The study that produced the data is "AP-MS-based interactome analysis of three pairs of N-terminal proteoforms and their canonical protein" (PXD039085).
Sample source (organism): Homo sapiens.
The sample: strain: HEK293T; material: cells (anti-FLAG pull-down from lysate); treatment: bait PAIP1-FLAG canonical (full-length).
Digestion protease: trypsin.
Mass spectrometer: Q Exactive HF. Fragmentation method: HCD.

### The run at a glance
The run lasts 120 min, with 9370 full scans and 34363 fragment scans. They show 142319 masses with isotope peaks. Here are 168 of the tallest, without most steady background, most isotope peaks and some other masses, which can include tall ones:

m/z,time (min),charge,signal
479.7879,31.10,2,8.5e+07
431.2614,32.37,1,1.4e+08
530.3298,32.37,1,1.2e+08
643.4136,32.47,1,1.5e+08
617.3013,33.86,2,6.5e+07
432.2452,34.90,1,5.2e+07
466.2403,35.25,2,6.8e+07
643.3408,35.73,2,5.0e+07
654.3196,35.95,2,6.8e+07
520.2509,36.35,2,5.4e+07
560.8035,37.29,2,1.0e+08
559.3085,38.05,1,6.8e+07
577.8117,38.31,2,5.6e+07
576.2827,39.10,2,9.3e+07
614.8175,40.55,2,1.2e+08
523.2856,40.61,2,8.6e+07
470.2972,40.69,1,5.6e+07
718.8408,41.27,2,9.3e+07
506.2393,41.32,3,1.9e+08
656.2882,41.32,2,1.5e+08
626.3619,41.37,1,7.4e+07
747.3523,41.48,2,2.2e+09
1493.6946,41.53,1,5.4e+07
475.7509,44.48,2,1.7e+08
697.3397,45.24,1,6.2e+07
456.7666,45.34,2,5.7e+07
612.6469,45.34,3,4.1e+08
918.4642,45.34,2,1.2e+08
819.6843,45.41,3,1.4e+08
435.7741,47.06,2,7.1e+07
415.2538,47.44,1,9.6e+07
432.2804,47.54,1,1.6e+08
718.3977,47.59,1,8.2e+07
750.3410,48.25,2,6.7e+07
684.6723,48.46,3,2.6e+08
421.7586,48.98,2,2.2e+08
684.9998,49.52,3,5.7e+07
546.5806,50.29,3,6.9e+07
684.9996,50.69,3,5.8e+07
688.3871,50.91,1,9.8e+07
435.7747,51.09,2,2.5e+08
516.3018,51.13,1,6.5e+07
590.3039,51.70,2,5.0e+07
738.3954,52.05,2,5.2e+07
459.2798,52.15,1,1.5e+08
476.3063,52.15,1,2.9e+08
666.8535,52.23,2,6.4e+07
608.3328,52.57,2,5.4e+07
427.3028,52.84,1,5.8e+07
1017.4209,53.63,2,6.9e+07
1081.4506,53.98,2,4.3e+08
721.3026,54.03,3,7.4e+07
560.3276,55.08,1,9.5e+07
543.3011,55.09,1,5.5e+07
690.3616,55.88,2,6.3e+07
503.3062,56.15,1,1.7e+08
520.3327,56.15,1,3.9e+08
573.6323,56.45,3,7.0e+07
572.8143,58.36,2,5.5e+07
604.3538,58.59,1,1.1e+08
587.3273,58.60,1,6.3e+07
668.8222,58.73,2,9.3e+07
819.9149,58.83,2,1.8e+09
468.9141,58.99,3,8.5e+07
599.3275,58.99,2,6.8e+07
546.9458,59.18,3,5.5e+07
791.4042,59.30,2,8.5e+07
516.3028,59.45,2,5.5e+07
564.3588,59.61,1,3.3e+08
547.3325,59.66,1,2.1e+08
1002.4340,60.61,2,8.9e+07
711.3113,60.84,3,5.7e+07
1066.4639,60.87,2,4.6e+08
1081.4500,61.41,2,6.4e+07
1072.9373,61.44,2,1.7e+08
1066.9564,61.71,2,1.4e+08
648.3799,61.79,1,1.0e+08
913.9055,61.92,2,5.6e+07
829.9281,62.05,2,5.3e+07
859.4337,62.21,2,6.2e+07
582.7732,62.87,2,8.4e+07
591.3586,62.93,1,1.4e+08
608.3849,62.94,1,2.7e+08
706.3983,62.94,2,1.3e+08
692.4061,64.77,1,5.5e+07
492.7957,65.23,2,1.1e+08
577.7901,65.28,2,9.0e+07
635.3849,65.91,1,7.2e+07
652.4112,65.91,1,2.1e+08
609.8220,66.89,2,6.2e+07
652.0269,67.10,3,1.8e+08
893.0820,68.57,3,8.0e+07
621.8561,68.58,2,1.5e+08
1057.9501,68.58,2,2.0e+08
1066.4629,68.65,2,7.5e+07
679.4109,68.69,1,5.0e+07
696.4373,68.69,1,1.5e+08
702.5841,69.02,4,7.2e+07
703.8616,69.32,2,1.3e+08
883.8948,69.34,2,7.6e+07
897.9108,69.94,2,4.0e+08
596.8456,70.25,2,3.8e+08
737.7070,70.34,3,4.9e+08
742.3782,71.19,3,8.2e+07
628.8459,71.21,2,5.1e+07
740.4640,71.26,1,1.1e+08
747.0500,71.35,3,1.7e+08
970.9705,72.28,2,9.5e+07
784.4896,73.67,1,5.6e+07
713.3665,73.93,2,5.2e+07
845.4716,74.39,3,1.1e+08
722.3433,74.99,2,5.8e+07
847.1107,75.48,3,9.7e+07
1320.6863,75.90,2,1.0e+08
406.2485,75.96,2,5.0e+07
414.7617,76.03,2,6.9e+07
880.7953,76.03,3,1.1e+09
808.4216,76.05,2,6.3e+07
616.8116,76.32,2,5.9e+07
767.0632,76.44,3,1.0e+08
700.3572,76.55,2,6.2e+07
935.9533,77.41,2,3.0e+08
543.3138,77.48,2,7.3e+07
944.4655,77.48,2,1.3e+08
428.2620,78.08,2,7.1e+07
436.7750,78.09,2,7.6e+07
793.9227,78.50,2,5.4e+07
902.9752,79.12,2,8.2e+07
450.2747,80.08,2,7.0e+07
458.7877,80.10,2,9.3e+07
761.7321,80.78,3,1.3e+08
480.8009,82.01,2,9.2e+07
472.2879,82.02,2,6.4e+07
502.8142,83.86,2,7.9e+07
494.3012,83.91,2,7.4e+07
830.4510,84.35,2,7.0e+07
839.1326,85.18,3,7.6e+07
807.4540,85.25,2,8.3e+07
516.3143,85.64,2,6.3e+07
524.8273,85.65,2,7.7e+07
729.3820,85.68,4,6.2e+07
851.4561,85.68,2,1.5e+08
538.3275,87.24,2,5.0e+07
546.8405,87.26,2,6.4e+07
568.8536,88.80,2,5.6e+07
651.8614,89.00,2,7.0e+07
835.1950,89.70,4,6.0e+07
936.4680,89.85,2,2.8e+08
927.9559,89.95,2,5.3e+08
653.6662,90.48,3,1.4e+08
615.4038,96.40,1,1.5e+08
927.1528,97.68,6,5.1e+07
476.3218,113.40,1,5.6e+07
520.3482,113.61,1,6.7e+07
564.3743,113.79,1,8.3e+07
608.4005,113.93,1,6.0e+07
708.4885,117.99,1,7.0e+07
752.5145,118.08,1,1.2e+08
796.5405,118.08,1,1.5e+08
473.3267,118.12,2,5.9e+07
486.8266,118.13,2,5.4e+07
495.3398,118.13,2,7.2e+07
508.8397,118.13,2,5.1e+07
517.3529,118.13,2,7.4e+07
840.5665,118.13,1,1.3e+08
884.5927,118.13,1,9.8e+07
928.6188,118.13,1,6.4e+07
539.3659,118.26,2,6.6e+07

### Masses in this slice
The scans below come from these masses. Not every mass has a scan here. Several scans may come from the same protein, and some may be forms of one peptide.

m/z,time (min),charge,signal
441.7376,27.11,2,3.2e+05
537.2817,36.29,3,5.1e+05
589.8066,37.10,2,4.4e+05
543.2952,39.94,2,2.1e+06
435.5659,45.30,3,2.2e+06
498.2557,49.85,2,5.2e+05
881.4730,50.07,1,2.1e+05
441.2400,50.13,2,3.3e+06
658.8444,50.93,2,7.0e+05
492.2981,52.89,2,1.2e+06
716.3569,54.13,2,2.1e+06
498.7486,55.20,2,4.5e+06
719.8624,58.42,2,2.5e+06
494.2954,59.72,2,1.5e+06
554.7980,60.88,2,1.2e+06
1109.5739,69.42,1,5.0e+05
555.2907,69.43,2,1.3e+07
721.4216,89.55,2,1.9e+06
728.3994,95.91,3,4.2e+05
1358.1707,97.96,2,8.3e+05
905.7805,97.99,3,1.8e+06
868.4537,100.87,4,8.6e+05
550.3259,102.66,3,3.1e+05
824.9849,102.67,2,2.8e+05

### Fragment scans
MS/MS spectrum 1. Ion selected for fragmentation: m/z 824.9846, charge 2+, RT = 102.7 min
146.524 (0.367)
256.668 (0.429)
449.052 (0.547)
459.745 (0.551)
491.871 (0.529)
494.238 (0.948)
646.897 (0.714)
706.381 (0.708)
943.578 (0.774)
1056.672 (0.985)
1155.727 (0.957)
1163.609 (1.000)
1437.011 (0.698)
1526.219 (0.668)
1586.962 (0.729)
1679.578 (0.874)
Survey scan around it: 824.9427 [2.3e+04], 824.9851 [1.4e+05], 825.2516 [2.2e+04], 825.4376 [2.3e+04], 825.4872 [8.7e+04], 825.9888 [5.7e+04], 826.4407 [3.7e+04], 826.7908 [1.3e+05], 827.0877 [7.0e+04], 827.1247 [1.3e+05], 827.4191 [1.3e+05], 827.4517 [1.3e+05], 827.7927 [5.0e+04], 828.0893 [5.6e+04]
Ranked matches:
1. DGALHVIGSLAEILLK [90%]
What each peak is: 943.578 = y9, 1056.672 = y10, 1155.727 = y11, 646.897 = y12²⁺, 494.238 = b5, 706.381 = b7, 1163.609 = b12

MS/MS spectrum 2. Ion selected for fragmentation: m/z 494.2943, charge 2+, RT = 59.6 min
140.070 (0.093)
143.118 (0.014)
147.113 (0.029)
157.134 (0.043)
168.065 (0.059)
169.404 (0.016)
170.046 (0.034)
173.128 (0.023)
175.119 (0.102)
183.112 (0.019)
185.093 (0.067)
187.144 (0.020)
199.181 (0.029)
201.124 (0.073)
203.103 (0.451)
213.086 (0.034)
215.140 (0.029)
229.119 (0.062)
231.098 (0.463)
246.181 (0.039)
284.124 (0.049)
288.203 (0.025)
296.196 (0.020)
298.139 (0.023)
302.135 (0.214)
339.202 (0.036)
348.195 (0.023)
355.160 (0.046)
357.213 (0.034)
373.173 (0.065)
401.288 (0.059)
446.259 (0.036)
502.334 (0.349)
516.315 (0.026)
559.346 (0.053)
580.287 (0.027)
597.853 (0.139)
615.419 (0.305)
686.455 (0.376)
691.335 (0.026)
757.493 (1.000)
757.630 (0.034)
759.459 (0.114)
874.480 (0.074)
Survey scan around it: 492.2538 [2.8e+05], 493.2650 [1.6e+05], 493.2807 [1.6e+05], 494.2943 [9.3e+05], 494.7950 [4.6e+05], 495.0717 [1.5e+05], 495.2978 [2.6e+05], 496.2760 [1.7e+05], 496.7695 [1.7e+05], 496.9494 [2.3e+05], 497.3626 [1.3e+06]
Ranked matches:
1. TEAAITILR [99%]
What each peak is: 175.119 = y1, 288.203 = y2, 401.288 = y3, 502.334 = y4, 615.419 = y5, 686.455 = y6, 757.493 = y7, 231.098 = b2, 302.135 = b3, 373.173 = b4, 213.086 = b2-H2O, 284.124 = b3-H2O, 355.160 = b4-H2O, 203.103 = a2, 187.144 = internal IT-CO, 215.140 = internal IT, 357.213 = internal AAIT

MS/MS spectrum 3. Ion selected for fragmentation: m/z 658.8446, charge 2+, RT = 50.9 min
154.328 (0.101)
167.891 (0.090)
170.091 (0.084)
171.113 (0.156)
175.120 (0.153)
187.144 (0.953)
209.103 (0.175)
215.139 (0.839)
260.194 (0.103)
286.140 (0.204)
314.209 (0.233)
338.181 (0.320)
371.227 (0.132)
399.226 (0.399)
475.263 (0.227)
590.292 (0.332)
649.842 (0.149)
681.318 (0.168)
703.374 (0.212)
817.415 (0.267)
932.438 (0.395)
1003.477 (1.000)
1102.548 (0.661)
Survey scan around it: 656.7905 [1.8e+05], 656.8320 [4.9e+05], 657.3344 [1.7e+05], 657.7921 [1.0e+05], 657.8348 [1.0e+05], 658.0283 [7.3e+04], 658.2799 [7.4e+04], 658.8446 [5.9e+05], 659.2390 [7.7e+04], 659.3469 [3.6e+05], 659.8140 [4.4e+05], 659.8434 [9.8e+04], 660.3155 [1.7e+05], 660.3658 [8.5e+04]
Ranked matches:
1. TLVADNLDQATR [99%]
What each peak is: 175.120 = y1, 475.263 = y4, 590.292 = y5, 703.374 = y6, 817.415 = y7, 932.438 = y8, 1003.477 = y9, 1102.548 = y10, 215.139 = b2, 314.209 = b3, 187.144 = a2, 649.842 = parent-H2O²⁺, 171.113 = internal VA, 286.140 = internal VAD, 399.226 = internal LVAD

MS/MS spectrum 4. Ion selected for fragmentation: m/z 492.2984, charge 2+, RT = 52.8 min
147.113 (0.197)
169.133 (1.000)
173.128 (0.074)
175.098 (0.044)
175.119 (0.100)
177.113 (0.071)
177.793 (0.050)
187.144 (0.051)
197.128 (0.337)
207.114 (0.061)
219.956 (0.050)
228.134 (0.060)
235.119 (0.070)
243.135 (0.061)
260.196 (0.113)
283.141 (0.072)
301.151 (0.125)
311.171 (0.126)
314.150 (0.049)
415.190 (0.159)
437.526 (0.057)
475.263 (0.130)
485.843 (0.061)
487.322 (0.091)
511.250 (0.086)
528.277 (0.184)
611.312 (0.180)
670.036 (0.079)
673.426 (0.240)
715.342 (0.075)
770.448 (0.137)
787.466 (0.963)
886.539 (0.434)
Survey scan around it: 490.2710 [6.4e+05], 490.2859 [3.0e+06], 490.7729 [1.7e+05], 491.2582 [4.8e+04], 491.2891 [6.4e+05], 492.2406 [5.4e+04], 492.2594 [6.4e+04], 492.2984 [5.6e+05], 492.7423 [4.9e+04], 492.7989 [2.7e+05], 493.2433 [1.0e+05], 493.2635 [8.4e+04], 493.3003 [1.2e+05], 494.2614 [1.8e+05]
Ranked matches:
1. PVNSVNILK [99%]
What each peak is: 147.113 = y1, 260.196 = y2, 487.322 = y4, 673.426 = y6, 787.466 = y7, 886.539 = y8, 197.128 = b2, 311.171 = b3, 611.312 = b6, 770.448 = y7-NH3, 169.133 = a2, 228.134 = internal NI, 283.141 = internal VNS-H2O, 301.151 = internal VNS, 415.190 = internal NSVN

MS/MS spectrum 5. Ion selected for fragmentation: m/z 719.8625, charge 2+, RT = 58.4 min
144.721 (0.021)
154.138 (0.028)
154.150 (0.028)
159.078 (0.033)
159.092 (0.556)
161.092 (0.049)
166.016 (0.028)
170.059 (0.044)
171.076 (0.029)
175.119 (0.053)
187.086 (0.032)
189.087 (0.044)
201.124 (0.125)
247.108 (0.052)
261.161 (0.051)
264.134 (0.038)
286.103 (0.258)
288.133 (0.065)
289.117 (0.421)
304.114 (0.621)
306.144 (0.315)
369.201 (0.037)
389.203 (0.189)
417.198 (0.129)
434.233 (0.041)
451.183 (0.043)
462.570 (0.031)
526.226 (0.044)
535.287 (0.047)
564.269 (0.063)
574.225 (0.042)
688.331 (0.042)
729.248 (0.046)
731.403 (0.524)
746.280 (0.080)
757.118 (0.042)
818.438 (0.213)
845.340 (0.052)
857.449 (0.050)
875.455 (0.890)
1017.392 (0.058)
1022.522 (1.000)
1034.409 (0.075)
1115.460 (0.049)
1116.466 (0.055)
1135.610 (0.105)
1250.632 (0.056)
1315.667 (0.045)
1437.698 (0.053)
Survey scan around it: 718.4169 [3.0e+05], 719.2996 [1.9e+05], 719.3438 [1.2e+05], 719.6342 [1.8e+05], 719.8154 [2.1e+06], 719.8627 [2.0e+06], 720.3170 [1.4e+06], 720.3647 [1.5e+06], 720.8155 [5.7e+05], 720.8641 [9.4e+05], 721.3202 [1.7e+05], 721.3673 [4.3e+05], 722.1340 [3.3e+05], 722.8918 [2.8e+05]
Ranked matches:
1. TSDIFGSPVTATSR [99%]
What each peak is: 175.119 = y1, 434.233 = y4, 535.287 = y5, 731.403 = y7, 818.438 = y8, 875.455 = y9, 1022.522 = y10, 1135.610 = y11, 1250.632 = y12, 189.087 = b2, 304.114 = b3, 417.198 = b4, 564.269 = b5, 857.449 = y9-H2O, 171.076 = b2-H2O, 286.103 = b3-H2O, 161.092 = a2, 389.203 = a4, 201.124 = internal VT, 261.161 = internal IF

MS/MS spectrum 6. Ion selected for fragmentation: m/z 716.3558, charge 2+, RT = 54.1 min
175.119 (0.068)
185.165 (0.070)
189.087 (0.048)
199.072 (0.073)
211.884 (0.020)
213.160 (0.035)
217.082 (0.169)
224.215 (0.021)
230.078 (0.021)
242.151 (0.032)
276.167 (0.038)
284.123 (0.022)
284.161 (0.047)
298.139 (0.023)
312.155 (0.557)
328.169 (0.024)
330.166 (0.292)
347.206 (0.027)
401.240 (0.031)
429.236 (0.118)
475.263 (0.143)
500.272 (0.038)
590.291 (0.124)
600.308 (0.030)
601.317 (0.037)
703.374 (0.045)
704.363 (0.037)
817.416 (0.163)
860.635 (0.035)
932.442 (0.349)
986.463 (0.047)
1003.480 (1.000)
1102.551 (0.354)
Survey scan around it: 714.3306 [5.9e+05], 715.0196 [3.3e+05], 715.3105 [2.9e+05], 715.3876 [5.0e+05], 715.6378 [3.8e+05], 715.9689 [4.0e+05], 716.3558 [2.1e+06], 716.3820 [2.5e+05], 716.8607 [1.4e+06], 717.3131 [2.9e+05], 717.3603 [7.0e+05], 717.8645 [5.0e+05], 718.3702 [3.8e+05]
Against scan 3, this peptide measures about 115.02 Da heavier. The peaks in common include scan 3's y1, y4, y5, y6, y7, y8, y9 and y10. Shifted by that mass: that scan's b2 to 330.166 (b3 here), b3 to 429.236 (b4 here).
Ranked matches:
1. DTLVADNLDQATR [99%]
What each peak is: 175.119 = y1, 276.167 = y2, 347.206 = y3, 475.263 = y4, 590.291 = y5, 703.374 = y6, 817.416 = y7, 932.442 = y8, 1003.480 = y9, 1102.551 = y10, 217.082 = b2, 330.166 = b3, 429.236 = b4, 500.272 = b5, 986.463 = y9-NH3, 199.072 = b2-H2O, 312.155 = b3-H2O, 189.087 = a2, 401.240 = a4, 185.165 = internal LV-CO, 213.160 = internal LV, 230.078 = internal DN

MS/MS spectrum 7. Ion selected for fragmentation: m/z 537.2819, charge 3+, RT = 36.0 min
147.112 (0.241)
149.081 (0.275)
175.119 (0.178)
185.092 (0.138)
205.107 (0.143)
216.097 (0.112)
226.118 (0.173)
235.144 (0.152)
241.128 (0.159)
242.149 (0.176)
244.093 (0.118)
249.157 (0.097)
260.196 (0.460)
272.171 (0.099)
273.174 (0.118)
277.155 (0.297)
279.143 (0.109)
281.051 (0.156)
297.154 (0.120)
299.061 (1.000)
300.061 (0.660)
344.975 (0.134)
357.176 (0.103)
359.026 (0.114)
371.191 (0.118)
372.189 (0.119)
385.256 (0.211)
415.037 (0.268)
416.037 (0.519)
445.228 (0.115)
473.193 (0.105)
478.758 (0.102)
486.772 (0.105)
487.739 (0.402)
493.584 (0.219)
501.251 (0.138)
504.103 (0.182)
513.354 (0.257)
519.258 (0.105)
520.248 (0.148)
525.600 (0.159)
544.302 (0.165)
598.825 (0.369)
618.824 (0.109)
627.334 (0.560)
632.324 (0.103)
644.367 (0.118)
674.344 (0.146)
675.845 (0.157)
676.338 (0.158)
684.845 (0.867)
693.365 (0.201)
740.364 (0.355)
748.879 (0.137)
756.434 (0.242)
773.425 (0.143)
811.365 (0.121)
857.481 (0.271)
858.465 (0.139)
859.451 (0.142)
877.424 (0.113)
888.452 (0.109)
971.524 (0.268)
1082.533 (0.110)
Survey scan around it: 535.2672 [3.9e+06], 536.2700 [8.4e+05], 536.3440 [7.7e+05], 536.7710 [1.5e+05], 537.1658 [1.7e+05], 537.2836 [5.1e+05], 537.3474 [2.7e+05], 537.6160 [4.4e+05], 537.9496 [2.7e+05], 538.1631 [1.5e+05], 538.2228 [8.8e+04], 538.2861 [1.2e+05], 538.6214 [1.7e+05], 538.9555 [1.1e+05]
Ranked matches:
1. IQDGPQNTGADKPLR [99%]
What each peak is: 175.119 = y1, 385.256 = y3, 513.354 = y4, 756.434 = y7, 857.481 = y8, 971.524 = y9, 598.825 = y11²⁺, 627.334 = y12²⁺, 684.845 = y13²⁺, 748.879 = y14²⁺, 242.149 = b2, 357.176 = b3, 618.824 = y12-NH3²⁺, 675.845 = y13-H2O²⁺, 676.338 = y13-NH3²⁺, 740.364 = y14-NH3²⁺, 244.093 = internal GAD, 372.189 = internal GADK

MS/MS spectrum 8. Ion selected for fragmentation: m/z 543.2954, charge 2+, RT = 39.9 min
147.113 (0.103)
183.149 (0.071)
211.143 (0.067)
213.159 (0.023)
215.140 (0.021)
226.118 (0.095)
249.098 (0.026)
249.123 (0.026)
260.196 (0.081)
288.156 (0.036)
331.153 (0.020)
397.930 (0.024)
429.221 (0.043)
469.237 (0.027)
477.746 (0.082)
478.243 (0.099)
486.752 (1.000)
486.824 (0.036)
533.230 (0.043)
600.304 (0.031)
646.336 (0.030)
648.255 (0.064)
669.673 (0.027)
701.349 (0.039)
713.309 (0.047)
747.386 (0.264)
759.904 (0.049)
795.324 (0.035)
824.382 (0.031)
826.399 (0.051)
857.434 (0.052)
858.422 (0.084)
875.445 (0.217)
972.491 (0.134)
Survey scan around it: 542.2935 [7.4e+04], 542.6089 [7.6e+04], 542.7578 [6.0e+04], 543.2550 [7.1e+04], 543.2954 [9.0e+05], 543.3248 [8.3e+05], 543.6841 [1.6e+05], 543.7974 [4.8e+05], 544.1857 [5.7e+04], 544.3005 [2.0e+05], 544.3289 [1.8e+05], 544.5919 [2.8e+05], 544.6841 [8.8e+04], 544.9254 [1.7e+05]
Ranked matches:
1. LPQTEQELK [99%]
What each peak is: 147.113 = y1, 260.196 = y2, 646.336 = y5, 747.386 = y6, 875.445 = y7, 972.491 = y8, 486.752 = y8²⁺, 211.143 = b2, 826.399 = b7, 857.434 = y7-H2O, 858.422 = y7-NH3, 429.221 = y7-H2O²⁺, 477.746 = y8-H2O²⁺, 478.243 = y8-NH3²⁺, 183.149 = a2, 226.118 = internal PQ, 713.309 = internal PQTEQE

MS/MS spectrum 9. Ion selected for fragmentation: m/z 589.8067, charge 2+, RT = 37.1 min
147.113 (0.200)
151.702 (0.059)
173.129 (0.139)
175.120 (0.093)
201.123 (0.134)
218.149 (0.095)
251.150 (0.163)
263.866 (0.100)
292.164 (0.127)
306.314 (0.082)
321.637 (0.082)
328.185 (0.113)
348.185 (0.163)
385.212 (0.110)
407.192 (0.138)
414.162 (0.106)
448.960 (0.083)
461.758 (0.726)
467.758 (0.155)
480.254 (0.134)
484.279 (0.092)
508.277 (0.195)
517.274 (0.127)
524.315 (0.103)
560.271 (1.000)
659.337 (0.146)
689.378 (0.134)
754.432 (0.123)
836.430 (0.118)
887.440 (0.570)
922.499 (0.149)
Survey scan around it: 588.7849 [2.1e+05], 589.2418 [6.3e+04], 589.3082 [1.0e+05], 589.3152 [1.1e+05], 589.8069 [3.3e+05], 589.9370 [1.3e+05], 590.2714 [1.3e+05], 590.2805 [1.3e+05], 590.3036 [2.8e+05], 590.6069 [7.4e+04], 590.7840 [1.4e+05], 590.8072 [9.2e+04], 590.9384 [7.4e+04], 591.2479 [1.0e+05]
Ranked matches:
1. YKDLVPDNSK [99%]
What each peak is: 147.113 = y1, 348.185 = y3, 560.271 = y5, 659.337 = y6, 887.440 = y8, 508.277 = y9²⁺, 292.164 = b2, 407.192 = b3, 328.185 = internal DLV, 414.162 = internal PDNS

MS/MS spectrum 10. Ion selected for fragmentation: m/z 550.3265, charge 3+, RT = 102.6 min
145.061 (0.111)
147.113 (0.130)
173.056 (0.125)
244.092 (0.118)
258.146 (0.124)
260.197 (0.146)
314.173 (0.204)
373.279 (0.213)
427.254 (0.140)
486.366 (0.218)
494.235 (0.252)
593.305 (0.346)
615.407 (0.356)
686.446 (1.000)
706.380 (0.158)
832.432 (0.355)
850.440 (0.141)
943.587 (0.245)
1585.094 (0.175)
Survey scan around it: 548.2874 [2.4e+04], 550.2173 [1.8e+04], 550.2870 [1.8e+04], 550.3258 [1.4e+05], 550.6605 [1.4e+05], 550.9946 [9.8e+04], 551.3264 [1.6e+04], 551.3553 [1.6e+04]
Same neutral mass as scan 1, in a different charge state and at about the same time. The peaks in common include scan 1's b5, b7 and y9.
Ranked matches:
1. DGALHVIGSLAEILLK [99%]
What each peak is: 147.113 = y1, 260.197 = y2, 373.279 = y3, 486.366 = y4, 615.407 = y5, 686.446 = y6, 943.587 = y9, 173.056 = b2, 244.092 = b3, 494.235 = b5, 593.305 = b6, 706.380 = b7, 850.440 = b9, 832.432 = b9-H2O, 145.061 = a2, 258.146 = internal IGS, 314.173 = internal LAE, 427.254 = internal LAEI

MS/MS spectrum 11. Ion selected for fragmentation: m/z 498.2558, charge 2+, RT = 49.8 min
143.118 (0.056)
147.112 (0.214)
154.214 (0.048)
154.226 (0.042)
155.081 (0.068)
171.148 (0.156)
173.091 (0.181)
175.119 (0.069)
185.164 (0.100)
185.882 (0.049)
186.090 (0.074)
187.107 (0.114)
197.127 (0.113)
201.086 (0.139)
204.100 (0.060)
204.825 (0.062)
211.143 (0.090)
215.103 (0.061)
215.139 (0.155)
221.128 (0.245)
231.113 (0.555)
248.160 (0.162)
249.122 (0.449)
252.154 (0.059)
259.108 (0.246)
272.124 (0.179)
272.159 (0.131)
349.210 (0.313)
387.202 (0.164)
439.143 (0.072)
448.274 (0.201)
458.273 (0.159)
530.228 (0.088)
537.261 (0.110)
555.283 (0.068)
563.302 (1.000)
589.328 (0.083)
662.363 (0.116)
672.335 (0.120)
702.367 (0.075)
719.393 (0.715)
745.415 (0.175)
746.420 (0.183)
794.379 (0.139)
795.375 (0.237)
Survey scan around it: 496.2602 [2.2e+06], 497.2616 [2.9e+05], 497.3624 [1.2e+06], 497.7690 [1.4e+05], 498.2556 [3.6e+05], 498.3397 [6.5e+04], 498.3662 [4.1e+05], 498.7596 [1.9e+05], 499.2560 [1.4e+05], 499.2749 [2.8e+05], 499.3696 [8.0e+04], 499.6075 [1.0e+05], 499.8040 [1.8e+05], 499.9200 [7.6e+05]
Ranked matches:
1. EFGVDVTTK [99%]
What each peak is: 147.112 = y1, 248.160 = y2, 349.210 = y3, 448.274 = y4, 563.302 = y5, 662.363 = y6, 719.393 = y7, 702.367 = y7-NH3, 259.108 = b2-H2O, 530.228 = b5-H2O, 249.122 = a2, 187.107 = internal VD-CO, 215.103 = internal VD, 272.124 = internal GVD

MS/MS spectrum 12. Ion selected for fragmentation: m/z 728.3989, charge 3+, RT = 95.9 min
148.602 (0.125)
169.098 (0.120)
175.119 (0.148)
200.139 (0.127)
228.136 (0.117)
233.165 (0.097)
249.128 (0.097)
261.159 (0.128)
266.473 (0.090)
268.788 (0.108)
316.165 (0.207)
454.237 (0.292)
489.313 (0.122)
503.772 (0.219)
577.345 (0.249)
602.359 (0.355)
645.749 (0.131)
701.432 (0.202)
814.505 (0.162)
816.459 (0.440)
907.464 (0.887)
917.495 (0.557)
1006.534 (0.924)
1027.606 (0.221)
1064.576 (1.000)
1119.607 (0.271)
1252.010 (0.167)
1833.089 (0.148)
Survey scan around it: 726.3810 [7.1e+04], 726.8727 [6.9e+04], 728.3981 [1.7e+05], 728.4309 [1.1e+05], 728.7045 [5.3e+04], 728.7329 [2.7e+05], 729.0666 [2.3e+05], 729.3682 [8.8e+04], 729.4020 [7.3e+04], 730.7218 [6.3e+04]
Ranked matches:
1. NILHVSENVIFTDVNSILR [99%]
What each peak is: 175.119 = y1, 602.359 = y5, 701.432 = y6, 816.459 = y7, 917.495 = y8, 1064.576 = y9, 228.136 = b2, 577.345 = b5, 907.464 = b8, 454.237 = b8²⁺, 1006.534 = b9, 503.772 = b9²⁺, 1119.607 = b10, 200.139 = a2, 233.165 = internal IF-CO, 261.159 = internal IF

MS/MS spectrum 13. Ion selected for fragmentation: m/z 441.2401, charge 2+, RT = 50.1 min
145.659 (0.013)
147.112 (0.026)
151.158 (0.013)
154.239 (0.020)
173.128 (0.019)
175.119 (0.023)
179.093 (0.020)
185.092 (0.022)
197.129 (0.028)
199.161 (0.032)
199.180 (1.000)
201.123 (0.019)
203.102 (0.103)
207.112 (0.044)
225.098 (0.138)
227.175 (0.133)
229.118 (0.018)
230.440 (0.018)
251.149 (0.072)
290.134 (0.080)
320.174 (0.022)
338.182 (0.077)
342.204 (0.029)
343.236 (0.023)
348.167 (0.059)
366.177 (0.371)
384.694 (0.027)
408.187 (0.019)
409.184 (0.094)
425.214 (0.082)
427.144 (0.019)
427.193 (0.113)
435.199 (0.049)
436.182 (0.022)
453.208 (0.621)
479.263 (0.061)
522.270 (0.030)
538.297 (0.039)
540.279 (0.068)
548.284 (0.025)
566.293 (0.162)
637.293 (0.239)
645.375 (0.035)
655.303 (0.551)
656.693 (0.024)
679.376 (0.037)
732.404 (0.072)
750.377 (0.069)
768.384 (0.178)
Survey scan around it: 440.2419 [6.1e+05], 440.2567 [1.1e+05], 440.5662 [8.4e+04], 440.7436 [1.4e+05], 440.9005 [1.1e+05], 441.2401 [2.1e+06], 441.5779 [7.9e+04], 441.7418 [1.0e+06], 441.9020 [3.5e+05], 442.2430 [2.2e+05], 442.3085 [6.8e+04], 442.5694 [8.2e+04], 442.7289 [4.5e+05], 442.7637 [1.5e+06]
Ranked matches:
1. LIDLHSPS [99%]
What each peak is: 203.102 = y2, 290.134 = y3, 427.193 = y4, 540.279 = y5, 655.303 = y6, 768.384 = y7, 384.694 = y7²⁺, 227.175 = b2, 342.204 = b3, 679.376 = b6, 185.092 = y2-H2O, 409.184 = y4-H2O, 522.270 = y5-H2O, 637.293 = y6-H2O, 750.377 = y7-H2O, 199.180 = a2, 201.123 = internal ID-CO, 225.098 = internal HS, 229.118 = internal ID, 251.149 = internal LH, 320.174 = internal LHS-H2O, 338.182 = internal LHS, 366.177 = internal DLH, 453.208 = internal DLHS, 479.263 = internal IDLH

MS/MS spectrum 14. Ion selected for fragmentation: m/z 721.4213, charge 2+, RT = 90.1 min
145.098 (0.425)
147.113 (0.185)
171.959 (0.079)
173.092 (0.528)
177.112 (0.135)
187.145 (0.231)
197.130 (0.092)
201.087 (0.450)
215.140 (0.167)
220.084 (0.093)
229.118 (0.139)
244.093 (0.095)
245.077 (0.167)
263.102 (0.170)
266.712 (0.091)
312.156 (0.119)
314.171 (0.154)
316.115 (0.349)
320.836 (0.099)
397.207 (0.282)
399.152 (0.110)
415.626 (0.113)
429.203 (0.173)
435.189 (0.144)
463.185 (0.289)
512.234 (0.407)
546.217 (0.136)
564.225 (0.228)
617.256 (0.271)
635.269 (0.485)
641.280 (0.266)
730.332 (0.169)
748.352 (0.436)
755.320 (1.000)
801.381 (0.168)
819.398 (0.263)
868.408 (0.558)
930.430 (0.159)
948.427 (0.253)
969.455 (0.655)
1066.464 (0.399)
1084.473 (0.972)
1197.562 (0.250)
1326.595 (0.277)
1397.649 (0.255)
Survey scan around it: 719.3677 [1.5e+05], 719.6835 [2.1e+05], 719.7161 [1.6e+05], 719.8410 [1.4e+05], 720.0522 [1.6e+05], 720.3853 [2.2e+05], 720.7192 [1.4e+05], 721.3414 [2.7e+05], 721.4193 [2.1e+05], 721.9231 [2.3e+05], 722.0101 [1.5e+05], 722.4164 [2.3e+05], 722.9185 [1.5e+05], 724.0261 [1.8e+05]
Ranked matches: no confident match
Some peaks fit a peptide that may have been co-isolated: TAFDEAIAELDTLNEESYK, 3+, precursor 720.34. Ions: 147.113 = y1, 173.092 = b2, 397.207 = y3, 435.189 = b4, 635.269 = b6, 748.352 = b7, 948.427 = b9

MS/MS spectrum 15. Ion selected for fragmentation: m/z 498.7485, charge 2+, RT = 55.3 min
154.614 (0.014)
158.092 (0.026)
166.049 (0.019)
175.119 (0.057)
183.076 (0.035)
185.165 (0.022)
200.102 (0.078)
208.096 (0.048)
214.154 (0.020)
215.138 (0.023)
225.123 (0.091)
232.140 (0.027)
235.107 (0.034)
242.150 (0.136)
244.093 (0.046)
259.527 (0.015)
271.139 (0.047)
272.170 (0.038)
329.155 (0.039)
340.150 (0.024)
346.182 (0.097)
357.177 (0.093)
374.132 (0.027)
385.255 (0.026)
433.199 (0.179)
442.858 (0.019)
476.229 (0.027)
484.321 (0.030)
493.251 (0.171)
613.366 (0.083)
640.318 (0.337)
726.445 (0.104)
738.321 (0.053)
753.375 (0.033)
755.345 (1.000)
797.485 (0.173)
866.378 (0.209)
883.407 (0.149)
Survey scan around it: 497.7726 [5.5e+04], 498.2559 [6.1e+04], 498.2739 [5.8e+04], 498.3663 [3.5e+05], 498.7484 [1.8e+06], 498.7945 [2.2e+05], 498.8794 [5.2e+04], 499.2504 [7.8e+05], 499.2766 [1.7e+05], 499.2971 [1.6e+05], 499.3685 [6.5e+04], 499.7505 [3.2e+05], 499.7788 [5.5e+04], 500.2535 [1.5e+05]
Ranked matches:
1. LQDFFNGR [99%]
What each peak is: 175.119 = y1, 232.140 = y2, 346.182 = y3, 493.251 = y4, 640.318 = y5, 755.345 = y6, 883.407 = y7, 242.150 = b2, 357.177 = b3, 158.092 = y1-NH3, 329.155 = y3-NH3, 476.229 = y4-NH3, 738.321 = y6-NH3, 866.378 = y7-NH3, 433.199 = y7-H2O²⁺, 225.123 = b2-NH3, 340.150 = b3-NH3, 214.154 = a2, 244.093 = internal QD

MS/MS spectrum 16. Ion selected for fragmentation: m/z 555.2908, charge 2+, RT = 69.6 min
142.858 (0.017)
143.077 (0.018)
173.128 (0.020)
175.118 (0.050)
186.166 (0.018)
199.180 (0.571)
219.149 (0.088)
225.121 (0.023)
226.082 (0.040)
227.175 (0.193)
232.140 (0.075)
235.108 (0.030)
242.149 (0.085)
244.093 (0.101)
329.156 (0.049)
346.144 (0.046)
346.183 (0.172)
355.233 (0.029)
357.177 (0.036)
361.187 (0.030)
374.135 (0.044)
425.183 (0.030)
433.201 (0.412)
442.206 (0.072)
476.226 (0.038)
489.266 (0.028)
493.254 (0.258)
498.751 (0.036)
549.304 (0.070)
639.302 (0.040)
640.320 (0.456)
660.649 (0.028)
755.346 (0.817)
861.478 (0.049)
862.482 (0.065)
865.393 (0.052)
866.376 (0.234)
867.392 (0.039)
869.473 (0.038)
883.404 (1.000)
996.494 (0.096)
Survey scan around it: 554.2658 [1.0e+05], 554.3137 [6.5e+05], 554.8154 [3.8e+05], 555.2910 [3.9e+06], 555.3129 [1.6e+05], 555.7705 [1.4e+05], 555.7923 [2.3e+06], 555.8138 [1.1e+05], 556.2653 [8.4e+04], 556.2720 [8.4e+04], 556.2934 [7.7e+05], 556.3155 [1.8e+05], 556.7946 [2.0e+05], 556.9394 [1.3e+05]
Relative to scan 15, the neutral mass is about 113.08 Da heavier. The peaks in common include that scan's y1, y2, y3, y4, y5, y6 and y7. Moved by the same mass: that scan's b2 to 355.233 (b3 here).
Ranked matches:
1. LLQDFFNGR [99%]
What each peak is: 175.118 = y1, 232.140 = y2, 346.183 = y3, 493.254 = y4, 640.320 = y5, 755.346 = y6, 883.404 = y7, 442.206 = y7²⁺, 996.494 = y8, 498.751 = y8²⁺, 227.175 = b2, 355.233 = b3, 329.156 = y3-NH3, 476.226 = y4-NH3, 865.393 = y7-H2O, 866.376 = y7-NH3, 433.201 = y7-H2O²⁺, 199.180 = a2, 242.149 = internal LQ, 244.093 = internal QD, 357.177 = internal LQD

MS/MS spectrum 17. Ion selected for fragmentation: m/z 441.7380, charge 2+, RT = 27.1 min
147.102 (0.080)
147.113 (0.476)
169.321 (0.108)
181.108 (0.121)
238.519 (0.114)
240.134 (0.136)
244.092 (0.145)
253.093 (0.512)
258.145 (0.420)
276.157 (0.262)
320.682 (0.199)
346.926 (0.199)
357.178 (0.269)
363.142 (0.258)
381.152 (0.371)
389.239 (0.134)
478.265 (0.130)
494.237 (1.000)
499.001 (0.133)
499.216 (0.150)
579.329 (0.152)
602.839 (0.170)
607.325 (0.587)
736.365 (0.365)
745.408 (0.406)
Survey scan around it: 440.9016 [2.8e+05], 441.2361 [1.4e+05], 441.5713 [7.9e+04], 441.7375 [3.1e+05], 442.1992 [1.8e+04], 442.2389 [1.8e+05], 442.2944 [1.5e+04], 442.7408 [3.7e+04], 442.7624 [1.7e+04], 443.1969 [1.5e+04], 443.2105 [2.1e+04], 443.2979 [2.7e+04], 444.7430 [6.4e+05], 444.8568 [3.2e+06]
Ranked matches:
1. HDQLIEK [99%]
What each peak is: 147.113 = y1, 276.157 = y2, 389.239 = y3, 745.408 = y6, 253.093 = b2, 381.152 = b3, 494.237 = b4, 607.325 = b5, 736.365 = b6, 258.145 = y2-H2O, 363.142 = b3-H2O, 579.329 = a5, 244.092 = internal DQ, 357.178 = internal DQL

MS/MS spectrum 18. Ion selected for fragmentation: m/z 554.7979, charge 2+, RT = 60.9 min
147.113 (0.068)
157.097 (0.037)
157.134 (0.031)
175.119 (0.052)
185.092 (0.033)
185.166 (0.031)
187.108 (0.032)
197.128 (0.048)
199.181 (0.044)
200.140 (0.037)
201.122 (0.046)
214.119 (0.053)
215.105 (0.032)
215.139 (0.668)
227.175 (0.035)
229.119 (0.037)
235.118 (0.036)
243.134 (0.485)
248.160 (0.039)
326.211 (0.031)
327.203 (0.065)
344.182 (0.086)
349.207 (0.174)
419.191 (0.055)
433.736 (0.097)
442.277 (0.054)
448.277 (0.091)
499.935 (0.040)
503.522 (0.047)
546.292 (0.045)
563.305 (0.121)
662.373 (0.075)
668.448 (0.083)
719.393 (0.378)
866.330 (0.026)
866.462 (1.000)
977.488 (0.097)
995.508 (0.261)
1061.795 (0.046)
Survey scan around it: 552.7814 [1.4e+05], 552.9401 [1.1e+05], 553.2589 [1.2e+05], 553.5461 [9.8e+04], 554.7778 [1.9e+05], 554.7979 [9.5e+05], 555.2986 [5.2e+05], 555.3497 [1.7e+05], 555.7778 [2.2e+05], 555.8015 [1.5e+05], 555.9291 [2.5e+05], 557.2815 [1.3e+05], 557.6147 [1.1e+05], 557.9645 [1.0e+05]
Compared with scan 11, this peptide measures about 113.08 Da heavier. The peaks in common include scan 11's y1, y2, y3, y4, y5, y6 and y7.
Ranked matches:
1. IEFGVDVTTK [99%]
What each peak is: 147.113 = y1, 248.160 = y2, 349.207 = y3, 448.277 = y4, 563.305 = y5, 662.373 = y6, 719.393 = y7, 866.462 = y8, 433.736 = y8²⁺, 995.508 = y9, 243.134 = b2, 546.292 = b5, 977.488 = y9-H2O, 215.139 = a2, 157.097 = internal GV, 187.108 = internal VD-CO, 201.122 = internal VT, 215.105 = internal VD, 419.191 = internal FGVD

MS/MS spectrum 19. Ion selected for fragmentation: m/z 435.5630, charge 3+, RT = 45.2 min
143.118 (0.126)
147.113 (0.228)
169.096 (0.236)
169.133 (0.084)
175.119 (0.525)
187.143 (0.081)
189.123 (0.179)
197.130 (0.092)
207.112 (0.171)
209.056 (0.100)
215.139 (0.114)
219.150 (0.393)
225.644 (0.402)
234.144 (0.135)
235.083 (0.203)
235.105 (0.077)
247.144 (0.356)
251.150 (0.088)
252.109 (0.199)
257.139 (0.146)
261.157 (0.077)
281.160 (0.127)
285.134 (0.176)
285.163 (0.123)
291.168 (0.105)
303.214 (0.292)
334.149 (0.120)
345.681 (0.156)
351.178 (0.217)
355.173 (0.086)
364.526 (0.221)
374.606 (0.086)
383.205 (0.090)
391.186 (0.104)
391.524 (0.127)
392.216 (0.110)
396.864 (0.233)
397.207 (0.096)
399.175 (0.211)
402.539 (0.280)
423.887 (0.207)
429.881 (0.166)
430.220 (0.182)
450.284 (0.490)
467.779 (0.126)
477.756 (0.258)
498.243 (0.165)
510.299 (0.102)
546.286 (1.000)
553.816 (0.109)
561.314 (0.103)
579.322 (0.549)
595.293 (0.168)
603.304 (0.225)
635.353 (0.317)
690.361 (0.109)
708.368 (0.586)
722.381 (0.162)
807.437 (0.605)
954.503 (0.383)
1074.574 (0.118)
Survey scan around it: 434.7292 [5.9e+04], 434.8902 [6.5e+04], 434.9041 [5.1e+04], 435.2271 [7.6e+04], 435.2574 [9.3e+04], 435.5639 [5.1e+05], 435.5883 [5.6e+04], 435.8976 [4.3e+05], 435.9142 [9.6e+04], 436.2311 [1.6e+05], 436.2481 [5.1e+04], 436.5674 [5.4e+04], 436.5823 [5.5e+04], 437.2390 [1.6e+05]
Ranked matches:
1. VNHFVEEFKR [99%]
What each peak is: 175.119 = y1, 303.214 = y2, 450.284 = y3, 225.644 = y3²⁺, 579.322 = y4, 708.368 = y5, 807.437 = y6, 954.503 = y7, 477.756 = y7²⁺, 546.286 = y8²⁺, 364.526 = y8³⁺, 603.304 = y9²⁺, 402.539 = y9³⁺, 351.178 = b3, 498.243 = b4, 561.314 = y4-H2O, 281.160 = y4-H2O²⁺, 690.361 = y5-H2O, 345.681 = y5-H2O²⁺, 334.149 = b3-NH3, 355.173 = b6-NH3²⁺, 219.150 = internal FV-CO, 247.144 = internal FV, 252.109 = internal NH, 257.139 = internal HF-CO, 285.134 = internal HF, 399.175 = internal NHF

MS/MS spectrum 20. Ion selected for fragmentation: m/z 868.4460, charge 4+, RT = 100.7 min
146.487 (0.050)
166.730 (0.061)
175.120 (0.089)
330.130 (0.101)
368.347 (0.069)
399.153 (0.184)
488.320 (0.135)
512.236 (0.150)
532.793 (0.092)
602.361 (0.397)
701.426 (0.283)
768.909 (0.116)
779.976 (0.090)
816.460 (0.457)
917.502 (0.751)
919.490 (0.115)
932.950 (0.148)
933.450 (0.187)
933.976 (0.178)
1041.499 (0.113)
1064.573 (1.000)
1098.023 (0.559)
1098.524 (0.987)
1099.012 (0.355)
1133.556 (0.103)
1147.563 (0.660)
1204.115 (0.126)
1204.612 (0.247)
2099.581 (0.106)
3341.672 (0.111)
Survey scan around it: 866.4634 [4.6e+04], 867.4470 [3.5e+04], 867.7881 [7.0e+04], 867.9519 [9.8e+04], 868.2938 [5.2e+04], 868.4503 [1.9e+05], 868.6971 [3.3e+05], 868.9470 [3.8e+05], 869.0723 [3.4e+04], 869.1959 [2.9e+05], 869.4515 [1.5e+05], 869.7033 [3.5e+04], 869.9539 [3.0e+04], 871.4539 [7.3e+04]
Against scan 12, the neutral mass is about 1287.58 Da heavier. Recurring here: scan 12's y1, y5, y6, y7, y8 and y9. Shifted by that mass, divided by the ion's charge: that scan's b8²⁺ to 1098.023 (b20²⁺ here), b9²⁺ to 1147.563 (b21²⁺ here).
Ranked matches:
1. DDVSISVEEGKENILHVSENVIFTDVNSILR [90%]
What each peak is: 175.120 = y1, 488.320 = y4, 602.361 = y5, 701.426 = y6, 816.460 = y7, 917.502 = y8, 1064.573 = y9, 532.793 = y9²⁺, 330.130 = b3, 1098.023 = b20²⁺, 1147.563 = b21²⁺, 1204.115 = b22²⁺, 399.153 = b4-H2O, 512.236 = b5-H2O, 1098.524 = b20²⁺ iso1, 1204.612 = b22²⁺ iso1

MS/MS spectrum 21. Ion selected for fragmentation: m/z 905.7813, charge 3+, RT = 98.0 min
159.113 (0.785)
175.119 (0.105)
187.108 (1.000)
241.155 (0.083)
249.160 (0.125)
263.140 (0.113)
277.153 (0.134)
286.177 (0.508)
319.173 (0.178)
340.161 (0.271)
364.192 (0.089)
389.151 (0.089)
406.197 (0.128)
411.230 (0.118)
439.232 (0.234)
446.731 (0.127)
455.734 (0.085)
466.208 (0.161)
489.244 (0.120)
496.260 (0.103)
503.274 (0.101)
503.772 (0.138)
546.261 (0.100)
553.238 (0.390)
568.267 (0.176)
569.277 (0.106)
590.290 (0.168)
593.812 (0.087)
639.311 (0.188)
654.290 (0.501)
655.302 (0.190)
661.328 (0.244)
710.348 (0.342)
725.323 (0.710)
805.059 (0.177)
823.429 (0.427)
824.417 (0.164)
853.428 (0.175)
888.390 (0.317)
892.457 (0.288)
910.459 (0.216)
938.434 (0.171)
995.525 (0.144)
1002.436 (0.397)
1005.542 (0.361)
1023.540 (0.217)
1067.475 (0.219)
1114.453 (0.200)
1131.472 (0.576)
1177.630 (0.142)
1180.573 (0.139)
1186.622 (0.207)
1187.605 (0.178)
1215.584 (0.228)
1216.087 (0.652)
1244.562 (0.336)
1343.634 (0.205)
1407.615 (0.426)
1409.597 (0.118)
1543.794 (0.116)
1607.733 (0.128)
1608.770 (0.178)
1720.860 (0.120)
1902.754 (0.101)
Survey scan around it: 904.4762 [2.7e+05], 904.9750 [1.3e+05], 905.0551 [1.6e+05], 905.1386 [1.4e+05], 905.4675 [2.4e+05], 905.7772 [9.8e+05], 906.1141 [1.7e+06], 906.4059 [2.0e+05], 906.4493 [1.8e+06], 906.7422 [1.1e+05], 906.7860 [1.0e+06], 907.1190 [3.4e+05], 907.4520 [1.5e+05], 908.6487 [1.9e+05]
Ranked matches:
1. SVVPGGGAVEAALSIYLENYATSM(ox)GSR [99%]
What each peak is: 175.119 = y1, 319.173 = y3, 466.208 = y4, 553.238 = y5, 654.290 = y6, 725.323 = y7, 888.390 = y8, 1002.436 = y9, 1131.472 = y10, 1244.562 = y11, 1407.615 = y12, 1607.733 = y14, 1215.584 = y24²⁺, 187.108 = b2, 286.177 = b3, 853.428 = b10, 995.525 = b12, 489.244 = y5-CH4SO, 590.290 = y6-CH4SO, 661.328 = y7-CH4SO, 938.434 = y9-CH4SO, 1067.475 = y10-CH4SO, 1114.453 = y10-NH3, 1177.630 = b14-H2O, 159.113 = a2, 249.160 = internal IY-CO, 277.153 = internal IY, 340.161 = internal PGGGA, 406.197 = internal YLE, 439.232 = internal PGGGAV

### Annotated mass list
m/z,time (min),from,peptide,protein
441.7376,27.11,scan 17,HDQLIEK,XPO1
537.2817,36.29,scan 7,IQDGPQNTGADKPLR,FUBP1
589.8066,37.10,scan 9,YKDLVPDNSK,RTRAF
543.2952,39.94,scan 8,LPQTEQELK,SMC4
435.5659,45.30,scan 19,VNHFVEEFKR,HSPA1A
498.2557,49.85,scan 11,EFGVDVTTK,PAICS
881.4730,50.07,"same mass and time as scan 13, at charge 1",LIDLHSPS,RPS20
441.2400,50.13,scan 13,LIDLHSPS,RPS20
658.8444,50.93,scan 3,TLVADNLDQATR,SMC4
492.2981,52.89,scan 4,PVNSVNILK,TCP1
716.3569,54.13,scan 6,DTLVADNLDQATR,SMC4
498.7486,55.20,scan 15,LQDFFNGR,HSPA1A
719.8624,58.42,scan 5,TSDIFGSPVTATSR,JPT2
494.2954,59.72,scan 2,TEAAITILR,TCP1
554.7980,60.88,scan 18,IEFGVDVTTK,PAICS
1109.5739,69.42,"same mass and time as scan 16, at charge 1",LLQDFFNGR,HSPA1A
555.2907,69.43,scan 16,LLQDFFNGR,HSPA1A
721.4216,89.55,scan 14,unknown,-
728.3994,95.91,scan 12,NILHVSENVIFTDVNSILR,EPRS1
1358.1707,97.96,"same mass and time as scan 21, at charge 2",SVVPGGGAVEAALSIYLENYATSM(ox)GSR,TCP1
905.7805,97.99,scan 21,SVVPGGGAVEAALSIYLENYATSM(ox)GSR,TCP1
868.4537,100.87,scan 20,DDVSISVEEGKENILHVSENVIFTDVNSILR,EPRS1
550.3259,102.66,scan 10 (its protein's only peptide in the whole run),DGALHVIGSLAEILLK,IPO8 (rests on one peptide)
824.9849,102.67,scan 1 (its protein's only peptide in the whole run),DGALHVIGSLAEILLK,IPO8 (rests on one peptide)

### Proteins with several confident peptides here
- Scans 2, 4 and 21: 3 peptides of T-complex protein 1 subunit alpha (TCP1, P17987). These scans cover residues 191-199, 407-433 and 518-526 of its 556 residues.
- Scans 3, 6 and 8: 3 peptides of Structural maintenance of chromosomes protein 4 (SMC4, Q9NTJ3). These scans cover residues 548-556 and 714-726 of its 1288 residues.
- Scans 11 and 18: 2 peptides of Bifunctional phosphoribosylaminoimidazole carboxylase/phosphoribosylaminoimidazole succinocarboxamide synthetase (PAICS, P22234). These scans cover residues 192-201 of its 425 residues.
- Scans 12 and 20: 2 peptides of Bifunctional glutamate/proline--tRNA ligase (EPRS1, P07814). These scans cover residues 26-56 of its 1512 residues.
- Scans 15, 16 and 19: 3 peptides of Heat shock 70 kDa protein 1A (HSPA1A, P0DMV8). These scans cover residues 238-247 and 349-357 of its 641 residues.